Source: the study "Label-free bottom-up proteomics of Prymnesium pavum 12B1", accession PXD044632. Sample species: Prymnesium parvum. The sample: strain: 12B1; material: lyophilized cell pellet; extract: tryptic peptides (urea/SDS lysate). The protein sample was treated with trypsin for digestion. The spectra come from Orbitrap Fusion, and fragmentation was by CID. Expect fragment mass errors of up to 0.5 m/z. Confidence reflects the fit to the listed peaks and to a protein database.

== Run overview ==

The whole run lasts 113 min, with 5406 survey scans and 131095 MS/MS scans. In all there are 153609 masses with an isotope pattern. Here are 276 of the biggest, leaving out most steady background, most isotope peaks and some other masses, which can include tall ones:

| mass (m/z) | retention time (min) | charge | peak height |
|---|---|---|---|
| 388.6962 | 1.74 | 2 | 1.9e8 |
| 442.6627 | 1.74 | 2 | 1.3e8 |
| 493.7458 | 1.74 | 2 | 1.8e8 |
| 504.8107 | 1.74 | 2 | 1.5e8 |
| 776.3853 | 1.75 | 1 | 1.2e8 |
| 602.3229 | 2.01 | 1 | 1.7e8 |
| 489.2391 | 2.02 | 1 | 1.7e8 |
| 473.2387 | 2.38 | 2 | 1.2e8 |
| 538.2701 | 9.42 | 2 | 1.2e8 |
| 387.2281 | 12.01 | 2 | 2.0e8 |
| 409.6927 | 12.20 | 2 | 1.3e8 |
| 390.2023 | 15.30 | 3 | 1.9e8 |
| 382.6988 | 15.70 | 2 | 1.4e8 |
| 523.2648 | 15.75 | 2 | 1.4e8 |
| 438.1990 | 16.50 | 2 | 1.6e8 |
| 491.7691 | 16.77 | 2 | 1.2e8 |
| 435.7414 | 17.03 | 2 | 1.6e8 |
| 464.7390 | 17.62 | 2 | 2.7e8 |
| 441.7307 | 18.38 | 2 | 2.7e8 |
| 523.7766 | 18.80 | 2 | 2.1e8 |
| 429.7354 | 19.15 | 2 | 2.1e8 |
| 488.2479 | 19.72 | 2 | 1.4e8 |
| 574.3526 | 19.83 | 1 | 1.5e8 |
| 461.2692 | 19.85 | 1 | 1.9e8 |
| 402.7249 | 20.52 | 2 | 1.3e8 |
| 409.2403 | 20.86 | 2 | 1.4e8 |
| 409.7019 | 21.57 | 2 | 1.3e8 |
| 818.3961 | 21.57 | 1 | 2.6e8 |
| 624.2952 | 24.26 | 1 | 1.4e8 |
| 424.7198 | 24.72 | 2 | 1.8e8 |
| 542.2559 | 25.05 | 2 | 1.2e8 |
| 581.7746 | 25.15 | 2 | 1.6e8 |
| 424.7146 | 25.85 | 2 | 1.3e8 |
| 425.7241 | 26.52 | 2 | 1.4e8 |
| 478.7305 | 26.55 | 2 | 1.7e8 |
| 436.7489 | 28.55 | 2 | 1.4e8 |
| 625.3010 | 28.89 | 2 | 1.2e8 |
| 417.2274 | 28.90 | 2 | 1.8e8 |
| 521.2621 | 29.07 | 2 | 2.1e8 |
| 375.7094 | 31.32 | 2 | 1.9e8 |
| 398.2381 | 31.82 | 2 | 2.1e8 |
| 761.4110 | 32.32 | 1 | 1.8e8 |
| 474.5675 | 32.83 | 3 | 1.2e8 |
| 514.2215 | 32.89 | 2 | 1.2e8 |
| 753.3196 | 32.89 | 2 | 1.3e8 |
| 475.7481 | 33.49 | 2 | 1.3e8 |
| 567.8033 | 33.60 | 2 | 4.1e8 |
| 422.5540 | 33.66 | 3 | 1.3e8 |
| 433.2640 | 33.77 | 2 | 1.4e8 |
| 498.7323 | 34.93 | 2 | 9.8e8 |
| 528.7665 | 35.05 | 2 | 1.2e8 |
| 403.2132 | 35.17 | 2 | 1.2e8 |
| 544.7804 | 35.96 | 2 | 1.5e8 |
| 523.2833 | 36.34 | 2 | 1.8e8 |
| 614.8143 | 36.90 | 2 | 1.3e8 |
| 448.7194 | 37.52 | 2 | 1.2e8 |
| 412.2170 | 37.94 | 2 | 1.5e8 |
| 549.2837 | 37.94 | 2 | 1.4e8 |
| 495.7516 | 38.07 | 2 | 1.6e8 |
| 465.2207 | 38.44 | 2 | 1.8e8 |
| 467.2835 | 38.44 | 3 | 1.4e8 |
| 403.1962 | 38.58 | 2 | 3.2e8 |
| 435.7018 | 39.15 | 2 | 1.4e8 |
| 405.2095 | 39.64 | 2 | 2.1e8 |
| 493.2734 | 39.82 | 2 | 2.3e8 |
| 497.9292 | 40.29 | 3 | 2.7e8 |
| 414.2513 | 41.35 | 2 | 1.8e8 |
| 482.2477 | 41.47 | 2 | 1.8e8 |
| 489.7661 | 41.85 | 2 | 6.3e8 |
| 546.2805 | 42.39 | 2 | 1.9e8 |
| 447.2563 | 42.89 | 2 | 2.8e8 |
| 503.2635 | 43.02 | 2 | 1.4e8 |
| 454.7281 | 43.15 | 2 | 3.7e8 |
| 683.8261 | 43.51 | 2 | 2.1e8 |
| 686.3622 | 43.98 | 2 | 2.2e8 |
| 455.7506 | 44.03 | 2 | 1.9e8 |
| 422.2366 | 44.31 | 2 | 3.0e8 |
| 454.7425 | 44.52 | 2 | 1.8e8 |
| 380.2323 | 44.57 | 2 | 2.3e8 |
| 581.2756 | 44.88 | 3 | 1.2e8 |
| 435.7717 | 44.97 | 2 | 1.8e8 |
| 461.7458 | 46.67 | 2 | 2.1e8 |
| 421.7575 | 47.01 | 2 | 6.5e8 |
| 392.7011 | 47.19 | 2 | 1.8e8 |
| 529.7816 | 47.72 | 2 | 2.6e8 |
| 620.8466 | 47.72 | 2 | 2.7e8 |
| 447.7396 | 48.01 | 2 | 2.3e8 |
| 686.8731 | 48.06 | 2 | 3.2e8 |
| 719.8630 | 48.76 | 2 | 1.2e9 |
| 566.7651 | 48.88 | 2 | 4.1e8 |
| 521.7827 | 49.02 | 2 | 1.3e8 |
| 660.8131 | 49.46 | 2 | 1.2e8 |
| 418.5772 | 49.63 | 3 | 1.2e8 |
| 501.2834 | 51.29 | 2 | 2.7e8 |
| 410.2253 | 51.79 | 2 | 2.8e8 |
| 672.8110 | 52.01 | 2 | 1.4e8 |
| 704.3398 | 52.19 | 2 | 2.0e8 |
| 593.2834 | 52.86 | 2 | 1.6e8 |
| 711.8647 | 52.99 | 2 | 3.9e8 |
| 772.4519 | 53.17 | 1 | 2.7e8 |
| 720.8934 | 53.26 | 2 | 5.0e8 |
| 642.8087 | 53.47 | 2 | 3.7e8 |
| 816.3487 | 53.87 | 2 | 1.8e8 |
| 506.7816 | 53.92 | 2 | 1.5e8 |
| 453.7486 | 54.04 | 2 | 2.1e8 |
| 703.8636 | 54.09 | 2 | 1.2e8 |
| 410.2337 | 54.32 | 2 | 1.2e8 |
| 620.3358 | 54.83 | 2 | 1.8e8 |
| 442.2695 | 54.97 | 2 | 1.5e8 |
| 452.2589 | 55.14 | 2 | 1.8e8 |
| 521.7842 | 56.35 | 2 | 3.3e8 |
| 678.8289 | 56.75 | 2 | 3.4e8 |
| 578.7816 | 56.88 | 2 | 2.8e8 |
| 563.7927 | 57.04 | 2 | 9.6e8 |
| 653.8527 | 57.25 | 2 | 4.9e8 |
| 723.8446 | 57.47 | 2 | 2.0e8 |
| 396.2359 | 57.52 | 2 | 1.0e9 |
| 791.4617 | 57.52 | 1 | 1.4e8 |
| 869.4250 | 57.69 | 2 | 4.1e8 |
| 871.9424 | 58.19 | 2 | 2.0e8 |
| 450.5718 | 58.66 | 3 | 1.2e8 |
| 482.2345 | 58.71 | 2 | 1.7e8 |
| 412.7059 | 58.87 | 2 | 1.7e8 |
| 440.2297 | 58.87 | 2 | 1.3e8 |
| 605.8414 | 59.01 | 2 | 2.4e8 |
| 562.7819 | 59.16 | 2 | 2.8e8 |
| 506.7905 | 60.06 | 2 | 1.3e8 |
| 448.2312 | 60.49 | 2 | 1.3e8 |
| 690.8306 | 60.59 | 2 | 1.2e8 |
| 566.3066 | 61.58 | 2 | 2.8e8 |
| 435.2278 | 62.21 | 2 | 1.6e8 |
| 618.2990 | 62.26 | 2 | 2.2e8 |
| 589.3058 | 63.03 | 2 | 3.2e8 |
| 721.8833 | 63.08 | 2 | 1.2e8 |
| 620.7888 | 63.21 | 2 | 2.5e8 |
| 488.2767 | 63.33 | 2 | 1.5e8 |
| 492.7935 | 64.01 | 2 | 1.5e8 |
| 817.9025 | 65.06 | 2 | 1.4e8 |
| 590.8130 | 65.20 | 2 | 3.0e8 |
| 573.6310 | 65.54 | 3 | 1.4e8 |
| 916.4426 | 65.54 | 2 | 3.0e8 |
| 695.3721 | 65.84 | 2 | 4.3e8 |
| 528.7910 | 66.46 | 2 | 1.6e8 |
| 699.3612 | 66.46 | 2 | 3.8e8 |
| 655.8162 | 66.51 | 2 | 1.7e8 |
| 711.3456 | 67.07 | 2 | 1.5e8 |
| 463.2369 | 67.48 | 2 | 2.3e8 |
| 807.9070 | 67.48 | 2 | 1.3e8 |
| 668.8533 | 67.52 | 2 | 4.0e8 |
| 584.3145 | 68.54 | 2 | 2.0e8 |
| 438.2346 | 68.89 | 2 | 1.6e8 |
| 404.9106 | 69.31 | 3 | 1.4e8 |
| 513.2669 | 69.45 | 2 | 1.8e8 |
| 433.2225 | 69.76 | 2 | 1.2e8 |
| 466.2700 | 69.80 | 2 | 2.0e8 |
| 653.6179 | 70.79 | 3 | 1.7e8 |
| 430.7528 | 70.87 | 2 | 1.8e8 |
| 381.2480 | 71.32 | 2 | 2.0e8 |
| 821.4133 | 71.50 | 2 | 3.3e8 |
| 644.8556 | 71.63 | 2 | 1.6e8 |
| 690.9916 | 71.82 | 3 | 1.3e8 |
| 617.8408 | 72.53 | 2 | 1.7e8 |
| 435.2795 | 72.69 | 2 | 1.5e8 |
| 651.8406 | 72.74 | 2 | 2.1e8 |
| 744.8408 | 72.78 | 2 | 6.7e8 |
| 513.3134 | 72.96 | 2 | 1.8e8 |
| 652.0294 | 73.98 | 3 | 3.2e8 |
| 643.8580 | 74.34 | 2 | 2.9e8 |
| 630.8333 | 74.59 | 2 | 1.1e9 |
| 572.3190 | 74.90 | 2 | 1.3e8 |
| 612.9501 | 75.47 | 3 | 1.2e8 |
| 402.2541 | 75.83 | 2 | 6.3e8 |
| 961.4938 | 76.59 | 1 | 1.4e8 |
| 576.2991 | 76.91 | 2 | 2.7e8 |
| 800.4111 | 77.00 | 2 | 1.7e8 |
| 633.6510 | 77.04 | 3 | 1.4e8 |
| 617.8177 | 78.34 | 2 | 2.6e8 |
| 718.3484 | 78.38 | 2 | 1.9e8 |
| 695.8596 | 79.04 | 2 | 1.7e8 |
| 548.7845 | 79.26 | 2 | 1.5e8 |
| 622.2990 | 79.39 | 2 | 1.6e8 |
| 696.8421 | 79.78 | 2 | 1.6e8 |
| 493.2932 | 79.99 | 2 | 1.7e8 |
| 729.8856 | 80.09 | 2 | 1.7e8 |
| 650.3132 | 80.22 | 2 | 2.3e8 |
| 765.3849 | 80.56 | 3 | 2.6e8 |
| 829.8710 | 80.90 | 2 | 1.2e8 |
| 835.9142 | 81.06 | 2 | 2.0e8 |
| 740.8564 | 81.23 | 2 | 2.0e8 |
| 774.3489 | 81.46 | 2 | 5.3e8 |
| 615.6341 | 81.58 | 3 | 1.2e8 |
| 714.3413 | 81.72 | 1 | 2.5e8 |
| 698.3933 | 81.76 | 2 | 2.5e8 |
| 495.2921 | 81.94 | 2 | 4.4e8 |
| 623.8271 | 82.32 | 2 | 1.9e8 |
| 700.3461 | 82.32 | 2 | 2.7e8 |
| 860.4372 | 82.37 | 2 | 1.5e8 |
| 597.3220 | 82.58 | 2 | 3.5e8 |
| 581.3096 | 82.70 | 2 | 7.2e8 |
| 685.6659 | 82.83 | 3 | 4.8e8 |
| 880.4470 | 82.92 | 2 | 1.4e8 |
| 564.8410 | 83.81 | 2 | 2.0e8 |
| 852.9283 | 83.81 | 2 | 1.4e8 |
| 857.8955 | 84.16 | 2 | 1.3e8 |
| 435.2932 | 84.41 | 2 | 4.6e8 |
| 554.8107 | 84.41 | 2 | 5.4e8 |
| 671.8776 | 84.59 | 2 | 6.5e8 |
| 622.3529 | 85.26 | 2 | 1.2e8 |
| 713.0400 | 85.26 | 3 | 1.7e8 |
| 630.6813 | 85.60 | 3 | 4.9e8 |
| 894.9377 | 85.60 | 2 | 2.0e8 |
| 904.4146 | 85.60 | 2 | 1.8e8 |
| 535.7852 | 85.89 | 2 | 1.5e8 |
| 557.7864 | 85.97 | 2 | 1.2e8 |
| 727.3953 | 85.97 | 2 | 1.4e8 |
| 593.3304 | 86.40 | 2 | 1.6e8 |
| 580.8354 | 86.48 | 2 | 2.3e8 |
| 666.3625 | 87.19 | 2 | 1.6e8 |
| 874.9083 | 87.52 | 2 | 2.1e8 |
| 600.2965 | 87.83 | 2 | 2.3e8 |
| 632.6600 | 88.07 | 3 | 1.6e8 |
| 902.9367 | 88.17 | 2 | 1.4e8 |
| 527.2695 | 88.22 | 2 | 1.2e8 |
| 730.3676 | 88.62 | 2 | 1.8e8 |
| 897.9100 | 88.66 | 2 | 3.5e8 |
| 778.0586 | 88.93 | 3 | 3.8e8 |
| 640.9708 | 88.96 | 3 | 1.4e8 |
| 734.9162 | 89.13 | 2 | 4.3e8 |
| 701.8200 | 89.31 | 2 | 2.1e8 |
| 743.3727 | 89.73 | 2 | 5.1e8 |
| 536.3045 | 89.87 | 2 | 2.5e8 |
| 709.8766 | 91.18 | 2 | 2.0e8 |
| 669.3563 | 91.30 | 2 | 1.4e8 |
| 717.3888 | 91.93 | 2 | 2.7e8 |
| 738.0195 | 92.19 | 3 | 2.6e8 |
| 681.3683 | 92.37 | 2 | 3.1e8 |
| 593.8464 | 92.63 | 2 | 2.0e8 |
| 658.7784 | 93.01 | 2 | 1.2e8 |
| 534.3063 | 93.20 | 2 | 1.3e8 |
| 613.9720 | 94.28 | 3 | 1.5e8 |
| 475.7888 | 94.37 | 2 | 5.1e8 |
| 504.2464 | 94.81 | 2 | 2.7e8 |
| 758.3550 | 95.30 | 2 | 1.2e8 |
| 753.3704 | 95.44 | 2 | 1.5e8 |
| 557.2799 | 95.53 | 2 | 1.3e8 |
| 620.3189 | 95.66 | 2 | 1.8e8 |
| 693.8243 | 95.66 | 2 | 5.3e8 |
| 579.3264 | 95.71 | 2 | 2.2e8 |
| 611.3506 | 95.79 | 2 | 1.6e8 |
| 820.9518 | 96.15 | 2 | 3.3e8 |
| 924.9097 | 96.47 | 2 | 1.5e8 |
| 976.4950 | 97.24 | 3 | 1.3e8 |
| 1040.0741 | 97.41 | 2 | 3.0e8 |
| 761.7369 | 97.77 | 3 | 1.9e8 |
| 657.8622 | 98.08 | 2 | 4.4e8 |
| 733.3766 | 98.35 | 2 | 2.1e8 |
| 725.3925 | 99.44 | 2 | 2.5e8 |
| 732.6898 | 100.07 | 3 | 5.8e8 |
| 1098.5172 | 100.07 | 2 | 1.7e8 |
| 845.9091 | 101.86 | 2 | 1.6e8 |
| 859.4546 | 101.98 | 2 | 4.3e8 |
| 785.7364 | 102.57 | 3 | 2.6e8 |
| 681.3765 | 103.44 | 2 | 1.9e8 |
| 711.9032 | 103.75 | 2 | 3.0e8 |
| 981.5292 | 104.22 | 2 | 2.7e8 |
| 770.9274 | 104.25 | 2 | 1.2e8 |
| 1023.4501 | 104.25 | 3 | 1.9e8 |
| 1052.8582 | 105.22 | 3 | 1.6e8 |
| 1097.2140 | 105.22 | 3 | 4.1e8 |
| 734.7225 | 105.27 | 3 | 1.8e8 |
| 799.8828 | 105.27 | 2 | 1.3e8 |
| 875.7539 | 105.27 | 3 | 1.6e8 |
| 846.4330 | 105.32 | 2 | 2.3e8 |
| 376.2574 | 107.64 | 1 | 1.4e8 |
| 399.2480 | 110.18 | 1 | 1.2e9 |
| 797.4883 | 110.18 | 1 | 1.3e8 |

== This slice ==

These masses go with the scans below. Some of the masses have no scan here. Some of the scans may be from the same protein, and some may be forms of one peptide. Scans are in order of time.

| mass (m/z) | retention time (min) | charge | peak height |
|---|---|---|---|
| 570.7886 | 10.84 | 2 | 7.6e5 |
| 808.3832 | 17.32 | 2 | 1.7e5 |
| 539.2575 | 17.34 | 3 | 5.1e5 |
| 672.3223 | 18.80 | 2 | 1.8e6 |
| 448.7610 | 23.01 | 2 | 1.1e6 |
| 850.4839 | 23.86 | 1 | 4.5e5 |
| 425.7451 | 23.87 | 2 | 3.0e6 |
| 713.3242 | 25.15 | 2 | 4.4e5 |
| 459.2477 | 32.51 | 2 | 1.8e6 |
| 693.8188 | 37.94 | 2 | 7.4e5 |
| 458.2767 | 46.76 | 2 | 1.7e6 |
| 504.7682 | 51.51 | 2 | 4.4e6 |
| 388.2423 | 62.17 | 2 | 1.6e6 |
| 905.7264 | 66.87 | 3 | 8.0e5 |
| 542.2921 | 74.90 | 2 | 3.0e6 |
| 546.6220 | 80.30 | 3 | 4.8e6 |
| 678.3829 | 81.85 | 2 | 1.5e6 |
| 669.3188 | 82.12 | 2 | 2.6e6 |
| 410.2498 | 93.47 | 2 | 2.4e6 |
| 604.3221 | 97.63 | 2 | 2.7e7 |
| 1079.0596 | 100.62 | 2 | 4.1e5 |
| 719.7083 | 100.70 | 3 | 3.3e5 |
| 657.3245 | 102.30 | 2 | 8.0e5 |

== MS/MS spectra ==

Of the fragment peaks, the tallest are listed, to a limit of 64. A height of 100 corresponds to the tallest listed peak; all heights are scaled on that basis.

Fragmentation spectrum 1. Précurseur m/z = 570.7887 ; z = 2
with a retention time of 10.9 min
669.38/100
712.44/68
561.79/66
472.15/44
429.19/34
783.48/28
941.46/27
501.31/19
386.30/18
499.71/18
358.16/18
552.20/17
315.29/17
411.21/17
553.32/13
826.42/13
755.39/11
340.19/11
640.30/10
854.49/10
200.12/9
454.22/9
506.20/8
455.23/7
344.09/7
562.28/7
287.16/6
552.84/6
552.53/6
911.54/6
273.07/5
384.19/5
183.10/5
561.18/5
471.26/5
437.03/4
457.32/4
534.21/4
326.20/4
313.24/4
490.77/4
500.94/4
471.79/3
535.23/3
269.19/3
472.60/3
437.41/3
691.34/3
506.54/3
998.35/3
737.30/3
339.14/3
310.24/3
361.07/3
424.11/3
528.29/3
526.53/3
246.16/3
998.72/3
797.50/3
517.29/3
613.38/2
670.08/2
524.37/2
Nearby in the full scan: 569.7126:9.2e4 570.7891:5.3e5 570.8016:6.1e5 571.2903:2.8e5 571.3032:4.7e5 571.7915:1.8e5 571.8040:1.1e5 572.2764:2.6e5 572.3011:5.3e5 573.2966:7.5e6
Peptide candidates:
#1 AQSGQPAPSAAR | 99%
Marked peaks: 669.38: y7 | 561.79: prec-H2O++ | 472.15: b5 | 941.46: y10 | 501.31: y5 | 386.30: y4-H2O | 552.20: b6-NH3 | 640.30: b7 | 854.49: y9 | 200.12: b2 | 454.22: b5-H2O | 344.09: b4 | 287.16: b3 | 183.10: b2-NH3 | 471.26: y10++ | 269.19: b3-H2O | 737.30: b8 | 246.16: y2 | 797.50: y8

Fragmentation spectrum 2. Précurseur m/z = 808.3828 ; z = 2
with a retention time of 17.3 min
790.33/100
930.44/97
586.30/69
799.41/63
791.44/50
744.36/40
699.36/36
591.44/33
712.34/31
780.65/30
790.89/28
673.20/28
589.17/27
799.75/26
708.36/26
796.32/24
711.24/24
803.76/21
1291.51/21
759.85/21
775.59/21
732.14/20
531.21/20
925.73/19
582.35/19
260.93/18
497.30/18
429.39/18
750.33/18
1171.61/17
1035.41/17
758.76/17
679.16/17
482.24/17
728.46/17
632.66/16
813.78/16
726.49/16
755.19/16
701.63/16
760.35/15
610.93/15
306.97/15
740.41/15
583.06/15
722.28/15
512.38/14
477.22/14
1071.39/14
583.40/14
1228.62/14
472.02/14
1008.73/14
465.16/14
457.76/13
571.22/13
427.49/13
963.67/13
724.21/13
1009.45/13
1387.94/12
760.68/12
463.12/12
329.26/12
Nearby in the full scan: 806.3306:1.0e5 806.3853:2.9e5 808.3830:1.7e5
Peptide candidates:
#1 AEEDLKEQQNANAR | 85%
Marked peaks: 930.44: y8 | 586.30: y10++ | 799.41: prec-H2O++ | 699.36: y12-H2O++ | 673.20: y6 | 708.36: y12++ | 1171.61: y10 | 1071.39: b9

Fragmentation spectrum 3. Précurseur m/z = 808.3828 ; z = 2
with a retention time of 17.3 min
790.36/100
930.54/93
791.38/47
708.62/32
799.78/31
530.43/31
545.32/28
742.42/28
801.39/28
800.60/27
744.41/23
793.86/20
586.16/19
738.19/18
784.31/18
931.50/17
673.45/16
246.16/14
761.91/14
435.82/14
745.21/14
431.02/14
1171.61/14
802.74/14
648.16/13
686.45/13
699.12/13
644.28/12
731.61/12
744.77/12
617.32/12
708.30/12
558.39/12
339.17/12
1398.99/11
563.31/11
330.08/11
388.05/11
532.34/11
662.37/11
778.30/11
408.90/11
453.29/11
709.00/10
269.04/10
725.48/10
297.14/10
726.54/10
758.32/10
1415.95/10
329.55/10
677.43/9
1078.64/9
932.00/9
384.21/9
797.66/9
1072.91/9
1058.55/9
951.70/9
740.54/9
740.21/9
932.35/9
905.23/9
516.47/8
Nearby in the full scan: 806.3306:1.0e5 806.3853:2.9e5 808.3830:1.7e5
The same precursor as scan 2 and at about the same time. Recurring here: scan 2's y6, y8, y10 and y12++.
Peptide candidates:
#1 AEEDLKEQQNANAR | 99%
Marked peaks: 930.54: y8 | 708.62: y12++ | 799.78: prec-H2O++ | 545.32: y5 | 801.39: y7 | 931.50: y8 iso1 | 673.45: y6 | 246.16: y2 | 1171.61: y10 | 686.45: b6 | 330.08: b3 | 1058.55: y9

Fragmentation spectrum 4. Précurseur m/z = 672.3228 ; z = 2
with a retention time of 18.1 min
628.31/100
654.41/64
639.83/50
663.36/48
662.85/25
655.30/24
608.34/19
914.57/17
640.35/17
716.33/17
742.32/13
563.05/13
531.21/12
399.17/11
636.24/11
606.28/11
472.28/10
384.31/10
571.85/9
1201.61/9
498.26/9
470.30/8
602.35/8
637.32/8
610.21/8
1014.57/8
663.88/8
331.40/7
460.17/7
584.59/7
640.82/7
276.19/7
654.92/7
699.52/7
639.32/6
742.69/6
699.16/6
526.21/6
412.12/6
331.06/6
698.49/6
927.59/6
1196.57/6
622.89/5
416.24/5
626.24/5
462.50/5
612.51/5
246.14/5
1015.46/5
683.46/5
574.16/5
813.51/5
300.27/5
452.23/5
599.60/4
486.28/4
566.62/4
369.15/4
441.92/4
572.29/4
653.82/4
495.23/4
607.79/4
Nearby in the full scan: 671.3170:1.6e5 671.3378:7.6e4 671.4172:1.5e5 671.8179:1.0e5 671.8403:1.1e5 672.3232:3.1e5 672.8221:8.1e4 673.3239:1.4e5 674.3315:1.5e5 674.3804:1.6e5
Peptide candidates:
#1 AASEATANPPSAEK | 99%
Marked peaks: 628.31: y6 | 663.36: prec-H2O++ | 914.57: y9 | 716.33: b8 | 742.32: y7 | 531.21: b6 or y5 | 1201.61: y12 | 602.35: b7 | 276.19: y2 | 412.12: b5-H2O | 331.06: a4 | 416.24: y4-H2O

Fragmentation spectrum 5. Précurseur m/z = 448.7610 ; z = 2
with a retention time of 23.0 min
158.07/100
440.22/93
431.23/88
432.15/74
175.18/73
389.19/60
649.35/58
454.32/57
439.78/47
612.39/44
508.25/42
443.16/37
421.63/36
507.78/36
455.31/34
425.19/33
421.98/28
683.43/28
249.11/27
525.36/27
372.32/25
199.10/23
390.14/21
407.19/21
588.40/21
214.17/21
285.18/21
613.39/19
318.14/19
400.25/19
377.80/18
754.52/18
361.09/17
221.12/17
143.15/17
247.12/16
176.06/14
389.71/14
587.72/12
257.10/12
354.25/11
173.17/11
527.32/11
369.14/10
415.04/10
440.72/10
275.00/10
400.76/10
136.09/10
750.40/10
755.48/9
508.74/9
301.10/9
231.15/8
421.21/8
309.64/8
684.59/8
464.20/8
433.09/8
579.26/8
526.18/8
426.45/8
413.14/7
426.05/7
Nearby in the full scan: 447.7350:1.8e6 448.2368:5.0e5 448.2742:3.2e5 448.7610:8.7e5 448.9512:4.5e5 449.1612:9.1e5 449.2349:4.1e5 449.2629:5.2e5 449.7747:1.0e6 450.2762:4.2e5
Peptide candidates:
#1 AAAASAPPLK | 99%
Marked peaks: 454.32: y4 | 439.78: prec-H2O++ | 612.39: y6 | 443.16: b6 | 425.19: b6-H2O | 683.43: y7 | 525.36: y5 | 372.32: b5 | 214.17: b3 | 285.18: b4 | 613.39: y6 iso1 | 377.80: y8++ | 754.52: y8 | 143.15: b2 | 257.10: a4 | 354.25: b5-H2O | 750.40: b9 | 755.48: y8 iso1 | 684.59: y7 iso1 | 526.18: y5 iso1 | 413.14: y9++ | 426.05: b6-H2O iso1

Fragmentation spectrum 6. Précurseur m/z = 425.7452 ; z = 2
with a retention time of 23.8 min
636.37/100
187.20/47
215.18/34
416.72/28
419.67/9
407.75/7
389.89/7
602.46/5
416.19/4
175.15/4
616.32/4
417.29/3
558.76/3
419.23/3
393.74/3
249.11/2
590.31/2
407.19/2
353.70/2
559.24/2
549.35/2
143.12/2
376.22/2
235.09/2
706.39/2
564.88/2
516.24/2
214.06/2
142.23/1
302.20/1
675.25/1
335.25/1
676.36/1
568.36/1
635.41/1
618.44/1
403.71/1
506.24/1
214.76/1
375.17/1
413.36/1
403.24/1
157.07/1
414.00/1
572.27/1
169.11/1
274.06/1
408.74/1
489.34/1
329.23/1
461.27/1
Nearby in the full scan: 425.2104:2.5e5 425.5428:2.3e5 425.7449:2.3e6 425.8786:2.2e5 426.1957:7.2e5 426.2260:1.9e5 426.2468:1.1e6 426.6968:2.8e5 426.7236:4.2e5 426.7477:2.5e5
Peptide candidates:
#1 TISTLTSK | 99%
Marked peaks: 636.37: y6 | 187.20: a2 | 215.18: b2 | 416.72: prec-H2O++

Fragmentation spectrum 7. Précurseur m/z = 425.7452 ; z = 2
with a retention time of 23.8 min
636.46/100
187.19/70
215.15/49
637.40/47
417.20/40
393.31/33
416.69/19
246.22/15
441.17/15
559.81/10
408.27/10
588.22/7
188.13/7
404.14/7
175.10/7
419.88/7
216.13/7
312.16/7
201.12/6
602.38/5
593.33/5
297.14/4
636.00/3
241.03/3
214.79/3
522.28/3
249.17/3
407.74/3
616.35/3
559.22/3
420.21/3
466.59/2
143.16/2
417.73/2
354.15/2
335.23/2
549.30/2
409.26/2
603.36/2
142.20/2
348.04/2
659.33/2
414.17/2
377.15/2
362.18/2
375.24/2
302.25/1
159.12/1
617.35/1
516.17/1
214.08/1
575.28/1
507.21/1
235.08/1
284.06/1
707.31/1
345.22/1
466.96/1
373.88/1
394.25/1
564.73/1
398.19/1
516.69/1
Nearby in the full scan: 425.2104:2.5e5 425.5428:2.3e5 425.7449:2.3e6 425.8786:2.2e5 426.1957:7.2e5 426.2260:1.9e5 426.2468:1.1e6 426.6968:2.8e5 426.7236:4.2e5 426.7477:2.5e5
Peptide candidates:
#1 TISTLTSK | 95%
Marked peaks: 636.46: y6 | 187.19: a2 | 215.15: b2 | 637.40: y6 iso1 | 416.69: prec-H2O++ | 335.23: y3 | 549.30: y5

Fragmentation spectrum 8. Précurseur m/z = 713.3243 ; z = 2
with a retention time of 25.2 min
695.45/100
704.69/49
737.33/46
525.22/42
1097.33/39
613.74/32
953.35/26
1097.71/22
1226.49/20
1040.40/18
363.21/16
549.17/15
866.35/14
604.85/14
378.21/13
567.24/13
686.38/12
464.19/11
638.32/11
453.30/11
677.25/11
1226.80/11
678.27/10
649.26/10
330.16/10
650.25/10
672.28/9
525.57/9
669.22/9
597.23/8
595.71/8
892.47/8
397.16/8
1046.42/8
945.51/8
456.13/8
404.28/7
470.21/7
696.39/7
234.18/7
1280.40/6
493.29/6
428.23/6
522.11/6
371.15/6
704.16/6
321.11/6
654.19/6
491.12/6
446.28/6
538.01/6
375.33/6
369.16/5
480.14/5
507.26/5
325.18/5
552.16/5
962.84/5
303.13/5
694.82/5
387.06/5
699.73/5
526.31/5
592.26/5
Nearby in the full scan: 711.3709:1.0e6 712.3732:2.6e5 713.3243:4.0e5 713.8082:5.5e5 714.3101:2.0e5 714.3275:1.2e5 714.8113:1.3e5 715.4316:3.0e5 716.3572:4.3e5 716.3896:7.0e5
Peptide candidates: unidentified

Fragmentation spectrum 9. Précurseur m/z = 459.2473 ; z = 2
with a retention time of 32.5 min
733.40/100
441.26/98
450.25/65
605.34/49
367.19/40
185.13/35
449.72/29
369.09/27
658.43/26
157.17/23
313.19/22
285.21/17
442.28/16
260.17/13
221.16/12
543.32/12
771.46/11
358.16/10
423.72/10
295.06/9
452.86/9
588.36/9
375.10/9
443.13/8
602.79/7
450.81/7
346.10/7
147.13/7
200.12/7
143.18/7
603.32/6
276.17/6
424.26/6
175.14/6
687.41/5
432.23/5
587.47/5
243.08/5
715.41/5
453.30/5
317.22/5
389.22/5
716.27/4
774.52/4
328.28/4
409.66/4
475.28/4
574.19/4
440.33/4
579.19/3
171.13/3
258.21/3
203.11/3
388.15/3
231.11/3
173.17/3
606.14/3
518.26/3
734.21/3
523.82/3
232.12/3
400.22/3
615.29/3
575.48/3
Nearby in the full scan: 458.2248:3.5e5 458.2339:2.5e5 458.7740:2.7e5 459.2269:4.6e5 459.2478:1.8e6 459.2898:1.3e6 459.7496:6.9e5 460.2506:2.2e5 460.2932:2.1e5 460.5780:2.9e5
Peptide candidates:
#1 ALQSELEK | 98%
Marked peaks: 733.40: y6 | 450.25: prec-H2O++ | 605.34: y5 | 367.19: y6++ | 185.13: b2 | 157.17: a2 | 313.19: b3 | 285.21: a3 | 771.46: b7 | 423.72: y7++ | 588.36: y5-NH3 | 147.13: y1 | 276.17: y2 | 715.41: y6-H2O | 389.22: y3 | 258.21: y2-H2O | 518.26: y4 | 734.21: y6 iso1 | 400.22: b4

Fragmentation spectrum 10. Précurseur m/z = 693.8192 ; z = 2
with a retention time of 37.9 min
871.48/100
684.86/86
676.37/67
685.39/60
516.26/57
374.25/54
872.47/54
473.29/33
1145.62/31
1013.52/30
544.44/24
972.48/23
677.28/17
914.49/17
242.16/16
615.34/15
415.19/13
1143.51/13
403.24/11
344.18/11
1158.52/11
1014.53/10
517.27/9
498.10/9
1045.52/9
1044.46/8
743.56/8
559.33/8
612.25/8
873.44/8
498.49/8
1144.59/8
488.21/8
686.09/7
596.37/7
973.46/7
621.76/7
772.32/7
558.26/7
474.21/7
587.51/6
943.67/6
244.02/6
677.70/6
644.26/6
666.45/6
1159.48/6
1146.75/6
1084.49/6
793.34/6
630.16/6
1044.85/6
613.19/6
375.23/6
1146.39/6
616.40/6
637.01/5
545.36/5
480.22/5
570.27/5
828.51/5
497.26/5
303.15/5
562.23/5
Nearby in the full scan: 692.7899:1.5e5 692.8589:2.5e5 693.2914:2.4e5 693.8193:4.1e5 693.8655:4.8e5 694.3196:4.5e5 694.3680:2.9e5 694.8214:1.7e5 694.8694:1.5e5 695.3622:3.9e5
Peptide candidates:
#1 DIDATPESGAGEPK | 99%
Marked peaks: 871.48: y9 | 684.86: prec-H2O++ | 516.26: b5 | 872.47: y9 iso1 | 972.48: y10 | 415.19: b4 | 1143.51: b12 | 344.18: b3 | 1158.52: y12 | 517.27: b5 iso1 | 498.10: b5-H2O | 1144.59: b12 iso1 | 488.21: a5 | 973.46: y10 iso1 | 558.26: y6 | 1159.48: y12 iso1

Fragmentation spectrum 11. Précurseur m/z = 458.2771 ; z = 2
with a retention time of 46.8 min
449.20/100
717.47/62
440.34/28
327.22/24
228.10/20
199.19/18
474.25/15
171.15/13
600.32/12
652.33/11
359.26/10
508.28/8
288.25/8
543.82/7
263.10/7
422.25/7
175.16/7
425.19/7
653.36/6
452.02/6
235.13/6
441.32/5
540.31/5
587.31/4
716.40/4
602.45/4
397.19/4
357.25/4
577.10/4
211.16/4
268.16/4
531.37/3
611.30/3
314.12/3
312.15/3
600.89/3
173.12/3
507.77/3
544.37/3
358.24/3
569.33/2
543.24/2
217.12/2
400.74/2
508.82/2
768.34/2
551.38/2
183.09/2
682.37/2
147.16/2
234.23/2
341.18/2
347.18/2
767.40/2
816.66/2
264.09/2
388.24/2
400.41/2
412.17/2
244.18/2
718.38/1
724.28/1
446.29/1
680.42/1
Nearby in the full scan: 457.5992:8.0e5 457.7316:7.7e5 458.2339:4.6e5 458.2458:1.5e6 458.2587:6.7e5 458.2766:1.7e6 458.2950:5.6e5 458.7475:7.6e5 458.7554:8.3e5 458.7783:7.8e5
Peptide candidates:
#1 VVDAALISK | 85%
Marked peaks: 449.20: prec-H2O++ | 717.47: y7 | 199.19: b2 | 171.15: a2 | 359.26: y7++ | 602.45: y6 | 531.37: y5 | 314.12: b3 | 569.33: b6 | 217.12: y2-NH3 | 551.38: b6-H2O | 718.38: y7 iso1

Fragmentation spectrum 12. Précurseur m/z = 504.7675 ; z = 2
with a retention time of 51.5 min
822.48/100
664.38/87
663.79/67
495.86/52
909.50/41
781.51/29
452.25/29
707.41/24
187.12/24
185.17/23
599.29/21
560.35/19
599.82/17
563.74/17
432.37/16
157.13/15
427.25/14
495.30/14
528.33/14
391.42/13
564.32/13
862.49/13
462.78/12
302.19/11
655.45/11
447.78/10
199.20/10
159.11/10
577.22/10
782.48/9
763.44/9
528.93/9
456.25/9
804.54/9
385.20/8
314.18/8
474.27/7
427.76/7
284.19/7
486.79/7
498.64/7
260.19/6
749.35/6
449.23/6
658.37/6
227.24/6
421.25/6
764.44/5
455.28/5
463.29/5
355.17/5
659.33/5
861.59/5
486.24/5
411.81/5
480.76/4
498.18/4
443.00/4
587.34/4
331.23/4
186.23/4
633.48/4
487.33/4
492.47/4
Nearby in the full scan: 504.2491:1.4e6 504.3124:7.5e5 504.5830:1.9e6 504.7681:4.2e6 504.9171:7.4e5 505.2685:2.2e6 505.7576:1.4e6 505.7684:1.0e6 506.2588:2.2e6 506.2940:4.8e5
Peptide candidates:
#1 VSDFQTALK | 99%
Marked peaks: 822.48: y7 | 495.86: prec-H2O++ | 909.50: y8 | 707.41: y6 | 187.12: b2 | 560.35: y5 | 432.37: y4 | 862.49: b8 | 302.19: b3 | 159.11: a2 | 577.22: b5 | 314.18: y3-NH3 | 284.19: b3-H2O | 260.19: y2 | 749.35: b7 | 449.23: b4 | 421.25: a4 | 455.28: y8++ | 411.81: y7++ | 331.23: y3

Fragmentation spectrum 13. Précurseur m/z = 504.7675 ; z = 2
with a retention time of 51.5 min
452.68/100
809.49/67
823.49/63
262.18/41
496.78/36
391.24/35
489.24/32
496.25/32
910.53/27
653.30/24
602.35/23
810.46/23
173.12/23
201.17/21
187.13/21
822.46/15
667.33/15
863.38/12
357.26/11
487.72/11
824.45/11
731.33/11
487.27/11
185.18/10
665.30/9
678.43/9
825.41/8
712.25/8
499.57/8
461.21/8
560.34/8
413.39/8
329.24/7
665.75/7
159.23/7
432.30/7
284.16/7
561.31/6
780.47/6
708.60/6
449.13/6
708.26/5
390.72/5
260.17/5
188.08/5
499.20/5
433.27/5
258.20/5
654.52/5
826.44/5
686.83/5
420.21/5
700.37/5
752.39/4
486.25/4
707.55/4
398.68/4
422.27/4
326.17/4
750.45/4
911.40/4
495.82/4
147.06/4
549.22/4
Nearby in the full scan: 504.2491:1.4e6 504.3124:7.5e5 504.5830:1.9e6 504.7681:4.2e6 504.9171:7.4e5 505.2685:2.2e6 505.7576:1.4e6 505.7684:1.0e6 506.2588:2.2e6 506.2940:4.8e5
The same precursor as scan 12 and at about the same time. The peaks in common include that scan's b2, b4, y2, y4, y6 and y7.
Peptide candidates:
#1 VSDFQTALK | 90%
Marked peaks: 496.25: prec-H2O++ | 187.13: b2 | 822.46: y7 | 731.33: b7-H2O | 678.43: b6 | 159.23: a2 | 432.30: y4 | 284.16: b3-H2O | 449.13: b4 | 260.17: y2 | 707.55: y6 | 147.06: y1 | 549.22: a5

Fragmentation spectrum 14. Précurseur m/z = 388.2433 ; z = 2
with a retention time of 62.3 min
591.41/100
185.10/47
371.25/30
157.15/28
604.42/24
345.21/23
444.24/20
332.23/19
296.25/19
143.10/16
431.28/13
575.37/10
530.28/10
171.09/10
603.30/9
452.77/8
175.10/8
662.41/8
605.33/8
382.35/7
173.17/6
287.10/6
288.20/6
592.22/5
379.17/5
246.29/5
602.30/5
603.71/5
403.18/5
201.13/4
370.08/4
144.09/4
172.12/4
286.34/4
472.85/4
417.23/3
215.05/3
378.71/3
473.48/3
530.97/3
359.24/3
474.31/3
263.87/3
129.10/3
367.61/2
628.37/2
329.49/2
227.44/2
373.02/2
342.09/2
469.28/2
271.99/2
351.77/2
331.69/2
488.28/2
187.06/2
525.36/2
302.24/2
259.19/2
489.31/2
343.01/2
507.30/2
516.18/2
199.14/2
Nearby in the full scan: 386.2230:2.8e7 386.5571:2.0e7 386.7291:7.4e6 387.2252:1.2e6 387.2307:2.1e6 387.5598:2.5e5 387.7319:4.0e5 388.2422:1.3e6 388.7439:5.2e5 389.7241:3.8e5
Peptide candidates:
#1 ALFVVAR | 95%
Marked peaks: 591.41: y5 | 185.10: b2 | 157.15: a2 | 345.21: y3 | 444.24: y4 | 332.23: b3 | 296.25: y5++ | 431.28: b4 | 530.28: b5 | 175.10: y1 | 592.22: y5 iso1

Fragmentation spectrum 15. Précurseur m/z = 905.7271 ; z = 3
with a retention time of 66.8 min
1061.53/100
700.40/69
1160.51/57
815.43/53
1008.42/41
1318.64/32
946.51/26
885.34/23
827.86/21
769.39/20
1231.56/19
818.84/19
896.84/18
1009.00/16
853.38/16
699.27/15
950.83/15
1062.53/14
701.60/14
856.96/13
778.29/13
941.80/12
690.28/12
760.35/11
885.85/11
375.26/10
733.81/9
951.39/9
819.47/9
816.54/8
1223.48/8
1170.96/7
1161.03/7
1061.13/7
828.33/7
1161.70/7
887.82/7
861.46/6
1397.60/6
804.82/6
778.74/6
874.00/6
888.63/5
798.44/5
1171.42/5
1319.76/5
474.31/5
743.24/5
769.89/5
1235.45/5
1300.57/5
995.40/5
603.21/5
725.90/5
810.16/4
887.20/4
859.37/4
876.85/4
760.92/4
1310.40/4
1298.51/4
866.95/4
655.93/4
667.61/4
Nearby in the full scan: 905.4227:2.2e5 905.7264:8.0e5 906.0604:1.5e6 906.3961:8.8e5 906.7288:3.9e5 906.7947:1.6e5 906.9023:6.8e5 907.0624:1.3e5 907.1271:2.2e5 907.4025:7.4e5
Peptide candidates:
#1 GEGSAGQEHAAESSVSAVDMDPEVEAR | 99%
Marked peaks: 1061.53: y9 | 700.40: y6 | 1160.51: y10 | 815.43: y7 | 1008.42: b21++ | 1318.64: y12 | 946.51: y8 | 885.34: b19++ | 827.86: b18++ | 769.39: b17-H2O++ | 1231.56: y11 | 818.84: b18-H2O++ or y24-H2O+++ | 896.84: y17++ | 853.38: b9 | 699.27: b8-NH3 or b15++ | 950.83: b20++ | 1062.53: y9 iso1 | 778.29: b17++ | 690.28: b15-H2O++ | 375.26: y3 | 733.81: b16-H2O++ | 816.54: y7 iso1 | 1170.96: b24++ | 1397.60: b15 | 798.44: y7-NH3 | 1319.76: y12 iso1 | 474.31: y4 | 1300.57: y12-H2O | 995.40: b11 | 603.21: y5 | 1298.51: b14

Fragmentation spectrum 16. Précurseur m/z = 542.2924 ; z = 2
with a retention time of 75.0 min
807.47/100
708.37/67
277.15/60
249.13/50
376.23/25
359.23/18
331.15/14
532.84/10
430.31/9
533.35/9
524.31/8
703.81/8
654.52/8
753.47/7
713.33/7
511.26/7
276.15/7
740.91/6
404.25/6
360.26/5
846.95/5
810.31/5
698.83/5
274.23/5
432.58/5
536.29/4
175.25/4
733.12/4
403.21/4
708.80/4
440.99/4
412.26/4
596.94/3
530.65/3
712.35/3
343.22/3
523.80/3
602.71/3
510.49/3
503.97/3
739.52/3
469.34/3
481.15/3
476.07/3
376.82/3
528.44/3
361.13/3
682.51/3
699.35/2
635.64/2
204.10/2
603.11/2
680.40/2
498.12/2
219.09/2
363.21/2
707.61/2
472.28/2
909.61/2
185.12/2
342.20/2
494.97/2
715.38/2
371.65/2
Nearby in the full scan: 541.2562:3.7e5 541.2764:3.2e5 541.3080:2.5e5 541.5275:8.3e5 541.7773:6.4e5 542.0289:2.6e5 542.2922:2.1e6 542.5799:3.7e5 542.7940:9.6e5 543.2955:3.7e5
Peptide candidates:
#1 YLVYDVGVR | 99%
Marked peaks: 807.47: y7 | 708.37: y6 | 277.15: b2 | 249.13: a2 | 376.23: b3 | 359.23: b3-NH3 | 331.15: y3 | 430.31: y4 | 533.35: prec-H2O++ | 753.47: b6 | 360.26: b3-NH3 iso1 | 274.23: y2 | 175.25: y1 | 909.61: b8

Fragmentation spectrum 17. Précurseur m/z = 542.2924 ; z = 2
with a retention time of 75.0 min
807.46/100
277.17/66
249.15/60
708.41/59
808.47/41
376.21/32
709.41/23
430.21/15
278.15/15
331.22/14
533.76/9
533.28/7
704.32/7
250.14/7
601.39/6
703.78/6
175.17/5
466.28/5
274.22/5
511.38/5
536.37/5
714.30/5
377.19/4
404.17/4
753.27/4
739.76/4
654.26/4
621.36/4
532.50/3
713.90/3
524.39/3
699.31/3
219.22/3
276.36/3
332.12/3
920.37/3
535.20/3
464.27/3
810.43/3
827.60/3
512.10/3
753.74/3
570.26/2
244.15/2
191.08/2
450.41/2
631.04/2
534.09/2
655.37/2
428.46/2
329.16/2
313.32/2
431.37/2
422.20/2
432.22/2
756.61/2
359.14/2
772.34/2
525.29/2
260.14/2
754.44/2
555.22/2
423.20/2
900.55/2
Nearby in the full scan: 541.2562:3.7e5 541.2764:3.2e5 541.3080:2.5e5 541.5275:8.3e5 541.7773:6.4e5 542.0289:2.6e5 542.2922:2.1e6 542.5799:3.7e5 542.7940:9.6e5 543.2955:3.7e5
Same precursor as scan 16 and at about the same time. Recurring here: scan 16's b2, b3, y1, y2, y3, y4, y6 and y7.
Peptide candidates:
#1 YLVYDVGVR | 99%
Marked peaks: 807.46: y7 | 277.17: b2 | 249.15: a2 | 708.41: y6 | 808.47: y7 iso1 | 376.21: b3 | 709.41: y6 iso1 | 430.21: y4 | 331.22: y3 | 175.17: y1 | 274.22: y2 | 377.19: b3 iso1 | 654.26: b5 | 810.43: b7 | 431.37: y4 iso1

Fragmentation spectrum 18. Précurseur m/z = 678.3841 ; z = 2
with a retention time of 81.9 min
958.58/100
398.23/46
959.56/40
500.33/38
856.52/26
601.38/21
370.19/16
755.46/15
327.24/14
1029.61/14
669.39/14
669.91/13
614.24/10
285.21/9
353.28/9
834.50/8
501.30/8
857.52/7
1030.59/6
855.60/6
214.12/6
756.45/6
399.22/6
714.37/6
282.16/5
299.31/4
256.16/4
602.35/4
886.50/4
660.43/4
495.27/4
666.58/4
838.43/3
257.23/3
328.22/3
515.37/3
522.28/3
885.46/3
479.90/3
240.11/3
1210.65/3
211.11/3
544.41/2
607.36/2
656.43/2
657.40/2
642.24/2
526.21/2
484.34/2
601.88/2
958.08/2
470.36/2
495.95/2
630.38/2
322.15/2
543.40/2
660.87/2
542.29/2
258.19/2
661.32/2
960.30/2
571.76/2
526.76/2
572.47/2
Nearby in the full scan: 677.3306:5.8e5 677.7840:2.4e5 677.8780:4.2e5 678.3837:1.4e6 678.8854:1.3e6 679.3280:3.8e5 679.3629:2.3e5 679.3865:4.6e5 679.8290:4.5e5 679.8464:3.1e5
Peptide candidates:
#1 AAALAPFLTPQQK | 99%
Marked peaks: 958.58: y8 | 398.23: b5 | 959.56: y8 iso1 | 500.33: y4 | 856.52: b9 | 601.38: y5 | 370.19: a5 | 755.46: b8 | 327.24: b4 | 1029.61: y9 | 669.39: prec-H2O++ | 501.30: y4 iso1 | 857.52: b9 iso1 | 1030.59: y9 iso1 | 214.12: b3 | 756.45: b8 iso1 | 399.22: b5 iso1 | 714.37: y6 | 299.31: a4 | 495.27: b6 | 838.43: b9-H2O | 515.37: y9++ | 479.90: y8++ | 607.36: y11++ | 642.24: b7

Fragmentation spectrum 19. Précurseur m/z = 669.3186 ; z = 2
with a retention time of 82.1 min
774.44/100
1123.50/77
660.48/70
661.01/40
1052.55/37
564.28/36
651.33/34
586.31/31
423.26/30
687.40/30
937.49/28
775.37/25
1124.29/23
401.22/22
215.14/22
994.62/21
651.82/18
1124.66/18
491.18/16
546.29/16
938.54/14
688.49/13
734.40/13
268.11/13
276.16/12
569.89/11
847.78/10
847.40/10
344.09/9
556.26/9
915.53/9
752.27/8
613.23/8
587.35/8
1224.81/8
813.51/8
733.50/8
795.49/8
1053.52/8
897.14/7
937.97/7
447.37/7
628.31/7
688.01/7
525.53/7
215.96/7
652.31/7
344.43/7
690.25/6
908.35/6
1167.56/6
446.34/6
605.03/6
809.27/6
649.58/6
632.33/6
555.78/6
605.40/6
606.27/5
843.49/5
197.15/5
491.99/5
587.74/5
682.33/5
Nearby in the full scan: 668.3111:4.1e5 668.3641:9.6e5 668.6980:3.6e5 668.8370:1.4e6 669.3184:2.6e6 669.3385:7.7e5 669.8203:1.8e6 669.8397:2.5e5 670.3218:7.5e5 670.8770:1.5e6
Peptide candidates:
#1 LTADYSTYFTR | 99%
Marked peaks: 774.44: y6 | 1123.50: y9 | 660.48: prec-H2O++ | 1052.55: y8 | 564.28: b5 | 651.33: b6 | 586.31: y4 | 423.26: y3 | 687.40: y5 | 937.49: y7 | 775.37: y6 iso1 | 401.22: b4 | 215.14: b2 | 546.29: b5-H2O | 734.40: b7-H2O | 268.11: b3-H2O | 276.16: y2 | 915.53: b8 | 752.27: b7 | 587.35: y4 iso1 | 1053.52: y8 iso1 | 344.43: y5++ | 197.15: b2-H2O

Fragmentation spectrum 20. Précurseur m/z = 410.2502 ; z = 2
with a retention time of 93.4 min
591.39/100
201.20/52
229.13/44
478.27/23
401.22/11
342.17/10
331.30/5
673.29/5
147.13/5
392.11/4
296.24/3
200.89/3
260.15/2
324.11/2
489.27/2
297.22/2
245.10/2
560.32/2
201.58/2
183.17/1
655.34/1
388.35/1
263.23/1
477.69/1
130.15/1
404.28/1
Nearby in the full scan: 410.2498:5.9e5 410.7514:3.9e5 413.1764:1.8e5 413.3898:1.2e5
Peptide candidates:
#1 DLLFAIK | 99%
Marked peaks: 591.39: y5 | 201.20: a2 | 229.13: b2 | 478.27: y4 | 401.22: prec-H2O++ | 342.17: b3 | 331.30: y3 | 673.29: b6 | 147.13: y1 | 296.24: y5++ | 260.15: y2 | 324.11: b3-H2O | 489.27: b4 | 560.32: b5 | 655.34: b6-H2O

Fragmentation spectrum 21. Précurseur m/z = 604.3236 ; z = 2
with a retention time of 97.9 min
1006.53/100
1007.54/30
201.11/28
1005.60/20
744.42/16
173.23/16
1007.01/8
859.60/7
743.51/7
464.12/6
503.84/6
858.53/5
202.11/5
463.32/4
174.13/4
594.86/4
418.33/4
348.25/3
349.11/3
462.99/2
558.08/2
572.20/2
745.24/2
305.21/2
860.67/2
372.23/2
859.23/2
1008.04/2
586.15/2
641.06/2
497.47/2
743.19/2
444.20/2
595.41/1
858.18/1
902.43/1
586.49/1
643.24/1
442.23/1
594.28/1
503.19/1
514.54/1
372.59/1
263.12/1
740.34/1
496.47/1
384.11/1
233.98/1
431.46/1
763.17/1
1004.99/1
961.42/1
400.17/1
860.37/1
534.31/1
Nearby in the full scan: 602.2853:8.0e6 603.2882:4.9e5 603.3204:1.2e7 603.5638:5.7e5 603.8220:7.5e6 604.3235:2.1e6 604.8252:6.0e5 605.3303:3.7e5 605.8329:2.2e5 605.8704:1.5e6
Peptide candidates: unassigned

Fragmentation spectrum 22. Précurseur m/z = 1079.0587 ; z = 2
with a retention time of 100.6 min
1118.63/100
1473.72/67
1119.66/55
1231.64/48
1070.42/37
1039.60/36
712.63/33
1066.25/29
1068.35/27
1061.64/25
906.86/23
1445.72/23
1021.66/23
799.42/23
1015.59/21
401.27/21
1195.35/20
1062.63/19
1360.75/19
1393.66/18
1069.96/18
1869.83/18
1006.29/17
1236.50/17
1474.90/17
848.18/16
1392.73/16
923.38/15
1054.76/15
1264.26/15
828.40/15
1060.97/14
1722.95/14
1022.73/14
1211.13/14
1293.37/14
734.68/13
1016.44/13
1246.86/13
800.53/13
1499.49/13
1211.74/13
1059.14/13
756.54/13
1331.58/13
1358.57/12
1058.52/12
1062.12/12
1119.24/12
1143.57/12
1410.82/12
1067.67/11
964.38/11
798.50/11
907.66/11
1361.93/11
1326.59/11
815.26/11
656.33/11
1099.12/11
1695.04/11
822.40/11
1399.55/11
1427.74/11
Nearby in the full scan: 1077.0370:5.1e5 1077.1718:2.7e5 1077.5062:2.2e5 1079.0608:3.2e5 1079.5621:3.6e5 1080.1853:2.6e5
Peptide candidates:
#1 IVDDQINQLGDM(+15.99)SPTLLLR | 99%
Marked peaks: 1118.63: y10 | 1473.72: y13 | 1231.64: y11 | 1070.42: prec-H2O++ | 1039.60: b9 | 712.63: y6 | 1061.64: y9 | 1445.72: b13 | 1021.66: b9-H2O | 799.42: y7 | 401.27: y3 | 1869.83: b17 | 1474.90: y13 iso1 | 1022.73: b9-H2O iso1 | 800.53: y7 iso1 | 1211.74: b11 | 1358.57: b12 | 798.50: b7 | 656.33: a6 | 1427.74: b13-H2O

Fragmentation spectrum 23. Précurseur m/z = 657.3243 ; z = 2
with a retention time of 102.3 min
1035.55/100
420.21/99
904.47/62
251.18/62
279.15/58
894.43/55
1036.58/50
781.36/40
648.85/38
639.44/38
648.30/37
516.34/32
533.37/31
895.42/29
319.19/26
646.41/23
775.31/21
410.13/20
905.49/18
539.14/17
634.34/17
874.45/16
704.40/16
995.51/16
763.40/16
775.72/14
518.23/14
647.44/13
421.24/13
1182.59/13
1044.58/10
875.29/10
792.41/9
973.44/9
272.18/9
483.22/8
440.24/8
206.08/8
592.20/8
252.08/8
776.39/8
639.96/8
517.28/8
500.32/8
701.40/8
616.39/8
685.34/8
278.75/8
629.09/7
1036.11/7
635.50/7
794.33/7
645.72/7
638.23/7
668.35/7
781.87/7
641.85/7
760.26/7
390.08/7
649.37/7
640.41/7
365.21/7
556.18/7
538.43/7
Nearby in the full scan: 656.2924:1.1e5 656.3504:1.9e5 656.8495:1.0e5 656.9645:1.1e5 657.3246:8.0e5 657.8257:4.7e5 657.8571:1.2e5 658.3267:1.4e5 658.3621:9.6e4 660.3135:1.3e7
Peptide candidates:
#1 MFMEELLTTAK | 99%
Marked peaks: 1035.55: y9 | 420.21: y4 | 904.47: y8 | 251.18: a2 | 279.15: b2 | 894.43: b7 | 781.36: b6 | 648.30: prec-H2O++ | 516.34: y5-NH3 | 533.37: y5 | 895.42: b7 iso1 | 319.19: y3 | 646.41: y6 | 775.31: y7 | 410.13: b3 | 905.49: y8 iso1 | 539.14: b4 | 995.51: b8 | 763.40: b6-H2O | 518.23: y9++ | 421.24: y4 iso1 | 1182.59: y10 | 517.28: y5-NH3 iso1 | 668.35: b5

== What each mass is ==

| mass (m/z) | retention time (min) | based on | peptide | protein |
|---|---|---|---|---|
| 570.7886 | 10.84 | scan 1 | AQSGQPAPSAAR | Uncharacterized protein (A0AB34IF53) |
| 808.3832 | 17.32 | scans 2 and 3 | AEEDLKEQQNANAR | Cilia- and flagella-associated protein 58 central coiled coil domain-containing protein (A0AB34JHQ0) |
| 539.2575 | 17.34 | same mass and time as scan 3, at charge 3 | AEEDLKEQQNANAR | Cilia- and flagella-associated protein 58 central coiled coil domain-containing protein (A0AB34JHQ0) |
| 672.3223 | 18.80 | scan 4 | AASEATANPPSAEK | Heterokaryon incompatibility domain-containing protein (A0AB34JPV5) |
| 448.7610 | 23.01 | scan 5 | AAAASAPPLK | IC97/Casc1 N-terminal domain-containing protein (A0AB34JPX2) |
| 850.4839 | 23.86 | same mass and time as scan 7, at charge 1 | TISTLTSK | Heterokaryon incompatibility domain-containing protein (A0AB34JPV5) |
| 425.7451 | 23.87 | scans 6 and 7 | TISTLTSK | Heterokaryon incompatibility domain-containing protein (A0AB34JPV5) |
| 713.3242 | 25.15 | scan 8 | no label | - |
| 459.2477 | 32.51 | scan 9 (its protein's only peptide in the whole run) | ALQSELEK | SWI5-dependent HO expression protein 3 (A0AB34JRW4) (rests on one peptide) |
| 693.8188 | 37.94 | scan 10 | DIDATPESGAGEPK | IC97/Casc1 N-terminal domain-containing protein (A0AB34JPX2) |
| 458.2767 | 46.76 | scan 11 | VVDAALISK | G10 protein (A0AB34IIN0) |
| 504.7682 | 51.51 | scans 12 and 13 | VSDFQTALK | Heterokaryon incompatibility domain-containing protein (A0AB34JPV5) |
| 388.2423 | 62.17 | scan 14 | ALFVVAR | Heterokaryon incompatibility domain-containing protein (A0AB34JPV5) |
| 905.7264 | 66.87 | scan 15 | GEGSAGQEHAAESSVSAVDMDPEVEAR | G10 protein (A0AB34IIN0) |
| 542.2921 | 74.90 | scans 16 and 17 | YLVYDVGVR | Heterokaryon incompatibility domain-containing protein (A0AB34JPV5) |
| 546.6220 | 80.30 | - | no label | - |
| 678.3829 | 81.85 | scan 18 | AAALAPFLTPQQK | THO complex subunit 1 (A0AB34JRH6) |
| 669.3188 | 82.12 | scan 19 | LTADYSTYFTR | Heterokaryon incompatibility domain-containing protein (A0AB34JPV5) |
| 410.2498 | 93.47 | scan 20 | DLLFAIK | Heterokaryon incompatibility domain-containing protein (A0AB34JPV5) |
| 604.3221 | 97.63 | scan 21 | no label | - |
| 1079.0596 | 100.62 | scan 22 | IVDDQINQLGDM(+15.99)SPTLLLR | Heterokaryon incompatibility domain-containing protein (A0AB34JPV5) |
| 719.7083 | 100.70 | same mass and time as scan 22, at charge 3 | IVDDQINQLGDM(+15.99)SPTLLLR | Heterokaryon incompatibility domain-containing protein (A0AB34JPV5) |
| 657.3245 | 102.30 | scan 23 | MFMEELLTTAK | THO complex subunit 1 (A0AB34JRH6) |

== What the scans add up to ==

- Scans 4, 6, 7, 12, 13, 14, 16, 17, 19, 20 and 22: 8 peptides of Heterokaryon incompatibility domain-containing protein (AB1Y20_018942, A0AB34JPV5). These scans cover residues 221-231, 294-310, 341-359, 445-458, 494-502, 510-516 and 703-709 of its 980 residues.
- Scans 5 and 10: 2 peptides of IC97/Casc1 N-terminal domain-containing protein (AB1Y20_017599, A0AB34JPX2). These scans cover residues 340-349 and 488-501 of its 647 residues.
- Scans 11 and 15: 2 peptides of G10 protein (AB1Y20_012518, A0AB34IIN0). These scans cover residues 84-92 and 192-218 of its 225 residues.
- Scans 18 and 23: 2 peptides of THO complex subunit 1 (AB1Y20_018835, A0AB34JRH6). These scans cover residues 67-77 and 136-148 of its 562 residues.